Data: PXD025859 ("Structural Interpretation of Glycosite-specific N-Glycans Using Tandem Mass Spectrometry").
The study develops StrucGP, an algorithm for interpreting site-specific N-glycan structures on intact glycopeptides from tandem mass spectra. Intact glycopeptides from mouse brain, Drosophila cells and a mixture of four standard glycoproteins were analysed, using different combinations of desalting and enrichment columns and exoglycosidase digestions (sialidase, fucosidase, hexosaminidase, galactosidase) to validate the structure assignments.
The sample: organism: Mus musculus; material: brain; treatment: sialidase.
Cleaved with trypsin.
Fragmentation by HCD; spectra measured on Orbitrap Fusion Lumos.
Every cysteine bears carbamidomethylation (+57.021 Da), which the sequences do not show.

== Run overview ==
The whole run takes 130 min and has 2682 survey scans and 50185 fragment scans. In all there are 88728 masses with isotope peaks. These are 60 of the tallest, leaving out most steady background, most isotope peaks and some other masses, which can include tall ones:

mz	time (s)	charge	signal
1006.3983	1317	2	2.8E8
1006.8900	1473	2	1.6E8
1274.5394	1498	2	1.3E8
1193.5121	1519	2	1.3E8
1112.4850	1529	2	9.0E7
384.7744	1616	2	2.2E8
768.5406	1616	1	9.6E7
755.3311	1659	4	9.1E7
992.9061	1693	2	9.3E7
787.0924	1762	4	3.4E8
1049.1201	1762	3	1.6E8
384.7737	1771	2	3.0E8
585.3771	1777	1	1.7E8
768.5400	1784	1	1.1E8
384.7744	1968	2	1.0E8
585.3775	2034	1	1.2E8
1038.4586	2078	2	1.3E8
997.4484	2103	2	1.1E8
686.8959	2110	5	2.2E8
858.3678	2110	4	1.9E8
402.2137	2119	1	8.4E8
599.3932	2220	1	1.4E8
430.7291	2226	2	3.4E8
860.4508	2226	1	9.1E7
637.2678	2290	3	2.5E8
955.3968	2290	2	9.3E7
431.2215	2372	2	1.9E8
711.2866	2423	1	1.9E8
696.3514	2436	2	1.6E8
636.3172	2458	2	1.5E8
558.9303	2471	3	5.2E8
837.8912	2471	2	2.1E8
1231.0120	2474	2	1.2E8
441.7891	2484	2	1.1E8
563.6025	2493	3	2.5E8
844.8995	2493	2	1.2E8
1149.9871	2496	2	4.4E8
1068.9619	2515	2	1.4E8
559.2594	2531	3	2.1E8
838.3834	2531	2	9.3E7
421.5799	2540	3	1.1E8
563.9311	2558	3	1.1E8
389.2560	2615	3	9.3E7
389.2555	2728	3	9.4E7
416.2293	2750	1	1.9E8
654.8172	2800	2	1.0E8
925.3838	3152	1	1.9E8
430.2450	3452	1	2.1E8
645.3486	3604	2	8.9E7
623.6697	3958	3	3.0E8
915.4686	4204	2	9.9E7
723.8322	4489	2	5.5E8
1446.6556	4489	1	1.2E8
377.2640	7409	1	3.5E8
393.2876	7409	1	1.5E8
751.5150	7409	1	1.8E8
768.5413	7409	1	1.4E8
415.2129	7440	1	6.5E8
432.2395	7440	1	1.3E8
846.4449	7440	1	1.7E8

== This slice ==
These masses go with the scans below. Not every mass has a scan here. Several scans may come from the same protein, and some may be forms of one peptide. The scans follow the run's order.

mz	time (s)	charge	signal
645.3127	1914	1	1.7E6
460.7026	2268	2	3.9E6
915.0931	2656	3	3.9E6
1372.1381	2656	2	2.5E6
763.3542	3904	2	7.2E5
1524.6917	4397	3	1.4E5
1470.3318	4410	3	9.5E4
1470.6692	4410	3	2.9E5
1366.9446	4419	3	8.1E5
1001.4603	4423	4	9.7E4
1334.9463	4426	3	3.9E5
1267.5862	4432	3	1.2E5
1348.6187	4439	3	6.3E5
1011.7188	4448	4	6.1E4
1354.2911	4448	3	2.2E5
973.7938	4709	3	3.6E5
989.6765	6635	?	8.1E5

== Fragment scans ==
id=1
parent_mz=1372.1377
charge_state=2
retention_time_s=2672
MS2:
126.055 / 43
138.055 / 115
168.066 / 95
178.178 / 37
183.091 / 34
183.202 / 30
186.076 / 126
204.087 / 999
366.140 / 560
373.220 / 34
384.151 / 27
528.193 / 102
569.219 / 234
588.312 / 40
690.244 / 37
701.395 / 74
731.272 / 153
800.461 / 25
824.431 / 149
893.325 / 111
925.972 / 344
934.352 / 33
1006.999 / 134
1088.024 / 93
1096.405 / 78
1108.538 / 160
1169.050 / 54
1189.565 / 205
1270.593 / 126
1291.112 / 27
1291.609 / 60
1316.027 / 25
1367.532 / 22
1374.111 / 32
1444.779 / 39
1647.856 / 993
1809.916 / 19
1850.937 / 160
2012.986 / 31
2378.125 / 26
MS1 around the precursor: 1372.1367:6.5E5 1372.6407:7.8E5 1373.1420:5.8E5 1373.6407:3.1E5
Putative IDs:
1. AN[Glycan:HexNAc4Hex3]STGTLVITNPTR (confidence 0.90)
Protein: Contactin-1 (Cntn1, P12960)
Fragment annotation: y3 373.220 | y5 588.312 | y6 701.395 | y7 800.461 | ox HexNAc fragment 138.055 | ox HexNAc-2H2O 168.066 | ox HexNAc-H2O 186.076 | ox HexNAc 204.087 | ox HexHexNAc 366.140 | ox Hex2HexNAc 528.193 | Y1(2+) 824.431 | Y2(2+) 925.972 | Y3(2+) 1006.999 | Y4(2+) 1088.024 | Y5(2+) 1169.050 | Y0 1444.779 | Y1 1647.856 | Y2 1850.937 | Y3 2012.986

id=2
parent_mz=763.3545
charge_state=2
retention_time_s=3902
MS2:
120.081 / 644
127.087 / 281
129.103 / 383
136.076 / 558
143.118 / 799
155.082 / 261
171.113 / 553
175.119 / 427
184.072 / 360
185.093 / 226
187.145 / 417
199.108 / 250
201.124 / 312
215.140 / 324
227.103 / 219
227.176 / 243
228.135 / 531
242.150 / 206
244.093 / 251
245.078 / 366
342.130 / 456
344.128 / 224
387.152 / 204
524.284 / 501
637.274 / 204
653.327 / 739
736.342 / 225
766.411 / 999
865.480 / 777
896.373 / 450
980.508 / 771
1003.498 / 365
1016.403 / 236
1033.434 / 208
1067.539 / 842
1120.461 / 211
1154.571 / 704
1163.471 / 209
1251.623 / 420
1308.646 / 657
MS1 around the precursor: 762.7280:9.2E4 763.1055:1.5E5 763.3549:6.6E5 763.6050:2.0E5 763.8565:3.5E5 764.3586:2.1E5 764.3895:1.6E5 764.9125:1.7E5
Putative IDs:
1. GCGPSSDVIETFTR (confidence 0.99)
Protein: Contactin-1 (Cntn1, P12960)
Fragment annotation: y1 175.119 | y4 524.284 | y5 653.327 | y6 766.411 | y7 865.480 | y8 980.508 | y9 1067.539 | y10 1154.571 | y11 1251.623 | y12 1308.646 | internal GP-CO 127.087 | internal GP 155.082 | internal PS 185.093 | internal PSSD 387.152 | imm F 120.081

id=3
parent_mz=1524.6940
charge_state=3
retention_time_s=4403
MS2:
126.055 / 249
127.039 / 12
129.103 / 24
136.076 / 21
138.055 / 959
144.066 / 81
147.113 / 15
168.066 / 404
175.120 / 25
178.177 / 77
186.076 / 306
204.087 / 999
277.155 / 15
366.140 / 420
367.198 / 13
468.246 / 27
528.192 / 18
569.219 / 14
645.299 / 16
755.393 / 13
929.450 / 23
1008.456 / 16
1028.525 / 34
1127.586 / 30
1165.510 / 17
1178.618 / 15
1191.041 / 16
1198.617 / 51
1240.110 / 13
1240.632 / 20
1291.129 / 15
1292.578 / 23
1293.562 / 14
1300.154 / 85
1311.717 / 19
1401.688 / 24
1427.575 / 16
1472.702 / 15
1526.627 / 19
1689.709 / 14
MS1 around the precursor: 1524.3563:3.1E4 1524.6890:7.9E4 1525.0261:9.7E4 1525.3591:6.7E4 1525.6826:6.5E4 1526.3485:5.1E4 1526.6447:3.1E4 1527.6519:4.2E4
Putative IDs:
1. YIITWDHVVALSNESTVTGYK plus an N-glycan near 2175 Da; its composition is open, taking the precursor as the M+1 isotope peak (confidence 0.90)
Protein: Contactin-1 (Cntn1, P12960)
Fragment annotation: y1 147.113 | y3 367.198 | y4 468.246 | y7 755.393 | b2 277.155 | b7 929.450 | b8 1028.525 | b9 1127.586 | b10 1198.617 | b11 1311.717 | y1-H2O 129.103 | ox HexNAc fragment 138.055 | ox HexNAc fragment 144.066 | ox HexNAc-2H2O 168.066 | ox HexNAc-H2O 186.076 | ox HexNAc 204.087 | ox HexHexNAc 366.140 | ox Hex2HexNAc 528.192 | Y1(2+) 1300.154 | Y2(2+) 1401.688 | imm Y 136.076

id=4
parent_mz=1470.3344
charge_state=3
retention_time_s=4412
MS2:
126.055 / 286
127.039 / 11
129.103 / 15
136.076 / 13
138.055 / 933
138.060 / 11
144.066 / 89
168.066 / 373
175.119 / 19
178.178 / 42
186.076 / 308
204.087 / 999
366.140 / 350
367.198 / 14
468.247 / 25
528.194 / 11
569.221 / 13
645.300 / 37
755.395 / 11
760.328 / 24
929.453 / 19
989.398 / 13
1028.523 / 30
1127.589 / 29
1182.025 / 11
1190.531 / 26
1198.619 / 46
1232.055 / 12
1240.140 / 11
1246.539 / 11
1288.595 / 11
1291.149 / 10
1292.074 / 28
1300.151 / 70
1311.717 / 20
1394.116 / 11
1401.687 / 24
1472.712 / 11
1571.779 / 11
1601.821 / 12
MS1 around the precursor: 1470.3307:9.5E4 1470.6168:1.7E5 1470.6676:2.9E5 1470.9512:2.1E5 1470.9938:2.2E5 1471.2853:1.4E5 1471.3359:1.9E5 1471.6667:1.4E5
Putative IDs:
1. YIITWDHVVALSNESTVTGYK, glycosylated (about 2013 Da of glycan, composition uncertain) (confidence 0.90)
Protein: Contactin-1 (Cntn1, P12960)
Fragment annotation: y3 367.198 | y4 468.247 | y7 755.395 | b7 929.453 | b8 1028.523 | b9 1127.589 | b10 1198.619 | b11 1311.717 | y1-H2O 129.103 | ox HexNAc fragment 138.055 | ox HexNAc fragment 144.066 | ox HexNAc-2H2O 168.066 | ox HexNAc-H2O 186.076 | ox HexNAc 204.087 | ox HexHexNAc 366.140 | ox Hex2HexNAc 528.194 | Y1(2+) 1300.151 | Y2(2+) 1401.687 | imm Y 136.076

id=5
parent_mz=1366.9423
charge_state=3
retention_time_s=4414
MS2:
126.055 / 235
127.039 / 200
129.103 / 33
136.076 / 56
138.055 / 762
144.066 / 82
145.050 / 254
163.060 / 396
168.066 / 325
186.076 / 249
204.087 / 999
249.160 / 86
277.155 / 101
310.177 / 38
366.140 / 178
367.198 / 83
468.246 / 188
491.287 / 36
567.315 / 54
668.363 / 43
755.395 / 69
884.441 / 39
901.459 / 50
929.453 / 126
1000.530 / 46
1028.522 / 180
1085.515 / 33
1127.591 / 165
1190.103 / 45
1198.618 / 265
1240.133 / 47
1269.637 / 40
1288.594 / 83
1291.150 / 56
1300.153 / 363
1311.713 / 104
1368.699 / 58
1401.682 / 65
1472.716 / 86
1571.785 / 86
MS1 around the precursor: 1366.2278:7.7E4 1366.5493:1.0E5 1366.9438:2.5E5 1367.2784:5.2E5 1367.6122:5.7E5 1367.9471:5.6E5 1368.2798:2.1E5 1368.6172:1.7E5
Putative IDs:
1. YIITWDHVVALSN[Glycan:HexNAc2Hex8]ESTVTGYK (confidence 0.90)
Protein: Contactin-1 (Cntn1, P12960)
Fragment annotation: y2 310.177 | y3 367.198 | y4 468.246 | y5 567.315 | y6 668.363 | y7 755.395 | y8 884.441 | y10 1085.515 | y12 1269.637 | y13 1368.699 | b2 277.155 | b4 491.287 | b7 929.453 | b8 1028.522 | b9 1127.591 | b10 1198.618 | b11 1311.713 | y1-H2O 129.103 | a2 249.160 | a7 901.459 | a8 1000.530 | ox HexNAc fragment 138.055 | ox HexNAc fragment 144.066 | ox HexNAc-2H2O 168.066 | ox HexNAc-H2O 186.076 | ox HexNAc 204.087 | ox HexHexNAc 366.140 | Y1(2+) 1300.153 | Y2(2+) 1401.682 | imm Y 136.076

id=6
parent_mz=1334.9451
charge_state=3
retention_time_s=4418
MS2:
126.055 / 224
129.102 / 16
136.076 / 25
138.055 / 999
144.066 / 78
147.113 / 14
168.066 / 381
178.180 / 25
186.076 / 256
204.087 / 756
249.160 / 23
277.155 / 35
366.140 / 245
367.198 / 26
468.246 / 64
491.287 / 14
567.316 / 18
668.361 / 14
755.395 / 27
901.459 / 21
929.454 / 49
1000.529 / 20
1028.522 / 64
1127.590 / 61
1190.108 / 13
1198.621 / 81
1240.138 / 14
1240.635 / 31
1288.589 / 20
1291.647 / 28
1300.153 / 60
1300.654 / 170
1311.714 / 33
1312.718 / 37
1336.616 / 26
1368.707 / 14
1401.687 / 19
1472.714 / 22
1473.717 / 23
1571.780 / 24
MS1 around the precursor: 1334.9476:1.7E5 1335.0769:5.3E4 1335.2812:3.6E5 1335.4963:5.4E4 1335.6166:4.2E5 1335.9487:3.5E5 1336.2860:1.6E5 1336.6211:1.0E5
Putative IDs:
1. YIITWDHVVALSNESTVTGYK plus an N-glycan near 1607 Da; its composition is open (confidence 0.90)
Protein: Contactin-1 (Cntn1, P12960)
Fragment annotation: y1 147.113 | y3 367.198 | y4 468.246 | y5 567.316 | y6 668.361 | y7 755.395 | y13 1368.707 | b2 277.155 | b4 491.287 | b7 929.454 | b8 1028.522 | b9 1127.590 | b10 1198.621 | b11 1311.714 | y1-H2O 129.102 | a2 249.160 | a7 901.459 | a8 1000.529 | ox HexNAc fragment 138.055 | ox HexNAc fragment 144.066 | ox HexNAc-2H2O 168.066 | ox HexNAc-H2O 186.076 | ox HexNAc 204.087 | ox HexHexNAc 366.140 | Y1(2+) 1300.153 | Y2(2+) 1401.687 | imm Y 136.076 | Y1(2+) M+1 1300.654 | b11 M+1 1312.718

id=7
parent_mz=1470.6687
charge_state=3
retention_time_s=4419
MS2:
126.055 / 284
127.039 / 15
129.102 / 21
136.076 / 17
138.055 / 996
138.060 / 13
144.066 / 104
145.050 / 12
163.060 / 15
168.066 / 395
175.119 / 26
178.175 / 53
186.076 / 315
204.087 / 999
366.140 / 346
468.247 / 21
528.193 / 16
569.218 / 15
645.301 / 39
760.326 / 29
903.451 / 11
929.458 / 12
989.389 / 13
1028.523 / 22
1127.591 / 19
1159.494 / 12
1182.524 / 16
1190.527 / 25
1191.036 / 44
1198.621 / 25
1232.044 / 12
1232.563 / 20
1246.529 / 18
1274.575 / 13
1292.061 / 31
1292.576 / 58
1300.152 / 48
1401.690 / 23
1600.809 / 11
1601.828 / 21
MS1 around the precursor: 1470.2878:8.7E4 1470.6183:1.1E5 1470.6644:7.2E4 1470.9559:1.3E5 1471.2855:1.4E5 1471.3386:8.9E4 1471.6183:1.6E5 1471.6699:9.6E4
Putative IDs:
1. YIITWDHVVALSNESTVTGYK plus an N-glycan near 2013 Da; its composition is open, taking the precursor as the M+1 isotope peak (confidence 0.90)
Protein: Contactin-1 (Cntn1, P12960)
Fragment annotation: y4 468.247 | b7 929.458 | b8 1028.523 | b9 1127.591 | b10 1198.621 | y1-H2O 129.102 | ox HexNAc fragment 138.055 | ox HexNAc fragment 144.066 | ox HexNAc-2H2O 168.066 | ox HexNAc-H2O 186.076 | ox HexNAc 204.087 | ox HexHexNAc 366.140 | ox Hex2HexNAc 528.193 | Y1(2+) 1300.152 | Y2(2+) 1401.690 | imm Y 136.076

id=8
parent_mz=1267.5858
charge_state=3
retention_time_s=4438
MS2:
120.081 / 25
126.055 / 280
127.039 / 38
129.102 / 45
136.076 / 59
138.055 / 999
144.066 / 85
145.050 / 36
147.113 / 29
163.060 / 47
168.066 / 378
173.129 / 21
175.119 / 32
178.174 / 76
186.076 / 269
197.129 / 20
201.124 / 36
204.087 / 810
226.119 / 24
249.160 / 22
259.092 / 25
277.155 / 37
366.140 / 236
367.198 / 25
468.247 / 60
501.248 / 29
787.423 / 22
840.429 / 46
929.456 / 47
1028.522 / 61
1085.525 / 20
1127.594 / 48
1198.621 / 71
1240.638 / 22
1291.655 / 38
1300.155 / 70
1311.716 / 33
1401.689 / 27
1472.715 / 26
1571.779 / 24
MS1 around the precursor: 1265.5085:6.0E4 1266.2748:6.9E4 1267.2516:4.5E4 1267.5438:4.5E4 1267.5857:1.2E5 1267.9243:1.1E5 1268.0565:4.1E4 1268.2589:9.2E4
Putative IDs:
1. YIITWDHVVALSNESTVTGYK, glycosylated (about 1404 Da of glycan, composition uncertain), taking the precursor as the M+1 isotope peak (confidence 0.90)
Protein: Contactin-1 (Cntn1, P12960)
Fragment annotation: y1 147.113 | y3 367.198 | y4 468.247 | y10 1085.525 | b2 277.155 | b7 929.456 | b8 1028.522 | b9 1127.594 | b10 1198.621 | b11 1311.716 | y1-H2O 129.102 | a2 249.160 | ox HexNAc fragment 138.055 | ox HexNAc fragment 144.066 | ox HexNAc-2H2O 168.066 | ox HexNAc-H2O 186.076 | ox HexNAc 204.087 | ox HexHexNAc 366.140 | Y1(2+) 1300.155 | Y2(2+) 1401.689 | internal LS-CO 173.129 | internal LS 201.124 | imm Y 136.076

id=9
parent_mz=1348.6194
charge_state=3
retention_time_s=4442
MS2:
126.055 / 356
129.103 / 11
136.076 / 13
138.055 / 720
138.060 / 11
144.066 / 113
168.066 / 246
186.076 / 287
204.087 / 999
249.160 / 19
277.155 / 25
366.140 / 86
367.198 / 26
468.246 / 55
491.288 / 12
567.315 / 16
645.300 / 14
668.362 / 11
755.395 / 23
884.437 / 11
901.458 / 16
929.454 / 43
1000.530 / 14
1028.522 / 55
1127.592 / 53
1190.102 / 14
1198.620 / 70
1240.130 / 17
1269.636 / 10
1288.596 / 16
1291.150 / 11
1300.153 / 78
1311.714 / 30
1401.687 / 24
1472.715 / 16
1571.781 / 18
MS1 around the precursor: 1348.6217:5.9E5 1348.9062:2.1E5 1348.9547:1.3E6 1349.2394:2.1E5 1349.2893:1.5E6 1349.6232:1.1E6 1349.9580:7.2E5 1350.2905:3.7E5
Putative IDs:
1. YIITWDHVVALSNESTVTGYK plus an N-glycan near 1648 Da; its composition is open (confidence 0.90)
Protein: Contactin-1 (Cntn1, P12960)
Fragment annotation: y3 367.198 | y4 468.246 | y5 567.315 | y6 668.362 | y7 755.395 | y8 884.437 | y12 1269.636 | b2 277.155 | b4 491.288 | b7 929.454 | b8 1028.522 | b9 1127.592 | b10 1198.620 | b11 1311.714 | y1-H2O 129.103 | a2 249.160 | a7 901.458 | a8 1000.530 | ox HexNAc fragment 138.055 | ox HexNAc fragment 144.066 | ox HexNAc-2H2O 168.066 | ox HexNAc-H2O 186.076 | ox HexNAc 204.087 | ox HexHexNAc 366.140 | Y1(2+) 1300.153 | Y2(2+) 1401.687 | imm Y 136.076

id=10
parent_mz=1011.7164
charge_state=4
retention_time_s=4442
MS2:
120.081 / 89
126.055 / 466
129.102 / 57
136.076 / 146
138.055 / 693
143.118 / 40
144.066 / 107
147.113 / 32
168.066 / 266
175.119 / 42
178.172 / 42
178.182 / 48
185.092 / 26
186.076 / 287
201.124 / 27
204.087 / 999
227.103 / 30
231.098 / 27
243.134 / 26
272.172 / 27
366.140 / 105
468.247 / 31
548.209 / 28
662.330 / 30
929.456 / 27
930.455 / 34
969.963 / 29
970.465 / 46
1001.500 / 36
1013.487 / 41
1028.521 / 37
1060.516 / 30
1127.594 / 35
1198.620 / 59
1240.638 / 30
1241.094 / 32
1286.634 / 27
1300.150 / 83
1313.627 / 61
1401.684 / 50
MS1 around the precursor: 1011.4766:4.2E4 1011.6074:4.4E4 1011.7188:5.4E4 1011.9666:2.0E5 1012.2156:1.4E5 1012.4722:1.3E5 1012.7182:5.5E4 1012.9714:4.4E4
Putative IDs:
1. YIITWDHVVALSNESTVTGYK with an N-glycan of about 1648 Da, composition not settled (confidence 0.90)
Protein: Contactin-1 (Cntn1, P12960)
Fragment annotation: y1 147.113 | y4 468.247 | b7 929.456 | b8 1028.521 | b9 1127.594 | b10 1198.620 | y1-H2O 129.102 | ox HexNAc fragment 138.055 | ox HexNAc fragment 144.066 | ox HexNAc-2H2O 168.066 | ox HexNAc-H2O 186.076 | ox HexNAc 204.087 | ox HexHexNAc 366.140 | Y1(2+) 1300.150 | Y2(2+) 1401.684 | internal LS 201.124 | imm Y 136.076

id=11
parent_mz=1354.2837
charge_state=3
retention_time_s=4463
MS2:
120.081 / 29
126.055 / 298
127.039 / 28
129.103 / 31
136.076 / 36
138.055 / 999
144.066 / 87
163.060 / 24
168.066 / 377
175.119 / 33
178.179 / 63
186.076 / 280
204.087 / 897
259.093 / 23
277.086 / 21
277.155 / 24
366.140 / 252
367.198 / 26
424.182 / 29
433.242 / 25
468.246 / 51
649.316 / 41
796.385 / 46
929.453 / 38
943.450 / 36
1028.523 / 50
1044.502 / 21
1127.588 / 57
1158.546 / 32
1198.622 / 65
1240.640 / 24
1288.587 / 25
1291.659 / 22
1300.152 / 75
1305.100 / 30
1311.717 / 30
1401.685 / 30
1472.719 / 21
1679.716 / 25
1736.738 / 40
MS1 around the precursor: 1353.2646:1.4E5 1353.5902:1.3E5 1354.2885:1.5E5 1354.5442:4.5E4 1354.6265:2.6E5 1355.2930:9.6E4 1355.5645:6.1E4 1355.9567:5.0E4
Putative IDs:
1. YIITWDHVVALSN[Glycan:HexNAc5Hex4]ESTVTGYK selected as M+1 (confidence 0.90)
Protein: Contactin-1 (Cntn1, P12960)
Fragment annotation: y3 367.198 | y4 468.246 | b2 277.155 | b7 929.453 | b8 1028.523 | b9 1127.588 | b10 1198.622 | b11 1311.717 | y1-H2O 129.103 | ox HexNAc fragment 138.055 | ox HexNAc fragment 144.066 | ox HexNAc-2H2O 168.066 | ox HexNAc-H2O 186.076 | ox HexNAc 204.087 | ox HexHexNAc 366.140 | Y1(2+) 1300.152 | Y2(2+) 1401.685 | imm Y 136.076

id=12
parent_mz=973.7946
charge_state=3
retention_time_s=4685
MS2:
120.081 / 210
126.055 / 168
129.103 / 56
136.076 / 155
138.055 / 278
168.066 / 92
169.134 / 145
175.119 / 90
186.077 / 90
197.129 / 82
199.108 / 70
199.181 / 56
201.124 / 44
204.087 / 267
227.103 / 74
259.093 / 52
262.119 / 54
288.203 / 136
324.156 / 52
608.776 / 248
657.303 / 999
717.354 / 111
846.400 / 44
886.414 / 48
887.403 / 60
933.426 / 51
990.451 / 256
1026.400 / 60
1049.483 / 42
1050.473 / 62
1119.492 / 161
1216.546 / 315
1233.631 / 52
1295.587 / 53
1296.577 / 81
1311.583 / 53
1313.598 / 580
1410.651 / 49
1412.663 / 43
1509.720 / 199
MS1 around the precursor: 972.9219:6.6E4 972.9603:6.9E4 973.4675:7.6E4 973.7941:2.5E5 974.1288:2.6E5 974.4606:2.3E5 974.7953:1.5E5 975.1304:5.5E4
Putative IDs:
1. LLSQEEGEYFN[Deamidated]VPVPPEGSEGNEELR (confidence 0.50)
2. LLSQ[Deamidated]EEGEYFNVPVPPEGSEGNEELR (confidence 0.40)
The peaks do not settle the modification site.
Protein: Protein kinase C beta type (Prkcb, P68404)
Fragment annotation (top candidate): y1 175.119 | y2 288.203 | y6 717.354 | y7 846.400 | y8 933.426 | y9 990.451 | y10 1119.492 | y11 1216.546 | y11(2+) 608.776 | y12 1313.598 | y12(2+) 657.303 | y13 1412.663 | y14 1509.720 | b8 886.414 | b9 1049.483 | b11 1311.583 | b12 1410.651 | y12-H2O 1295.587 | y12-NH3 1296.577 | a2 199.181 | internal VP-CO 169.134 | internal VP 197.129 | internal PE-CO 199.108 | internal LS 201.124 | internal PE 227.103 | internal EE 259.093 | internal PPE 324.156 | imm F 120.081 | imm Y 136.076

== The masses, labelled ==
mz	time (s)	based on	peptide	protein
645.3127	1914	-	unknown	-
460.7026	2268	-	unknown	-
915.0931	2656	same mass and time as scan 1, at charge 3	AN[Glycan:HexNAc4Hex3]STGTLVITNPTR	Cntn1
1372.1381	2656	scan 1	AN[Glycan:HexNAc4Hex3]STGTLVITNPTR	Cntn1
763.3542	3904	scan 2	GCGPSSDVIETFTR	Cntn1
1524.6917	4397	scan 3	YIITWDHVVALSNESTVTGYK plus an N-glycan near 2175 Da; its composition is open, taking the precursor as the M+1 isotope peak	Cntn1
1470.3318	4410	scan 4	YIITWDHVVALSNESTVTGYK, glycosylated (about 2013 Da of glycan, composition uncertain)	Cntn1
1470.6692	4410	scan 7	YIITWDHVVALSNESTVTGYK carrying about 2013 Da of N-glycan of unsettled composition, taking the precursor as the M+1 isotope peak	Cntn1
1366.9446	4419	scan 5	YIITWDHVVALSN[Glycan:HexNAc2Hex8]ESTVTGYK	Cntn1
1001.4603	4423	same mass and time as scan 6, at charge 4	YIITWDHVVALSNESTVTGYK with an N-glycan of about 1607 Da, composition not settled	Cntn1
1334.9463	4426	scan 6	YIITWDHVVALSNESTVTGYK, glycosylated (about 1607 Da of glycan, composition uncertain)	Cntn1
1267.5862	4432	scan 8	YIITWDHVVALSNESTVTGYK, glycosylated (about 1404 Da of glycan, composition uncertain), taking the precursor as the M+1 isotope peak	Cntn1
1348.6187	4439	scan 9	YIITWDHVVALSNESTVTGYK plus an N-glycan near 1648 Da; its composition is open	Cntn1
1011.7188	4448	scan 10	YIITWDHVVALSNESTVTGYK, glycosylated (about 1648 Da of glycan, composition uncertain)	Cntn1
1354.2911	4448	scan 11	YIITWDHVVALSN[Glycan:HexNAc5Hex4]ESTVTGYK selected as M+1	Cntn1
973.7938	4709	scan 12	LLSQEEGEYFN[Deamidated]VPVPPEGSEGNEELR (site uncertain)	Prkcb
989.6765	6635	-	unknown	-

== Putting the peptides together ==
- Scans 1, 2, 3, 4, 5, 6, 7, 8, 9, 10 and 11: 3 peptides of Contactin-1 (Cntn1, P12960). These scans cover residues 493-506, 890-903 and 923-943 of its 1020 residues.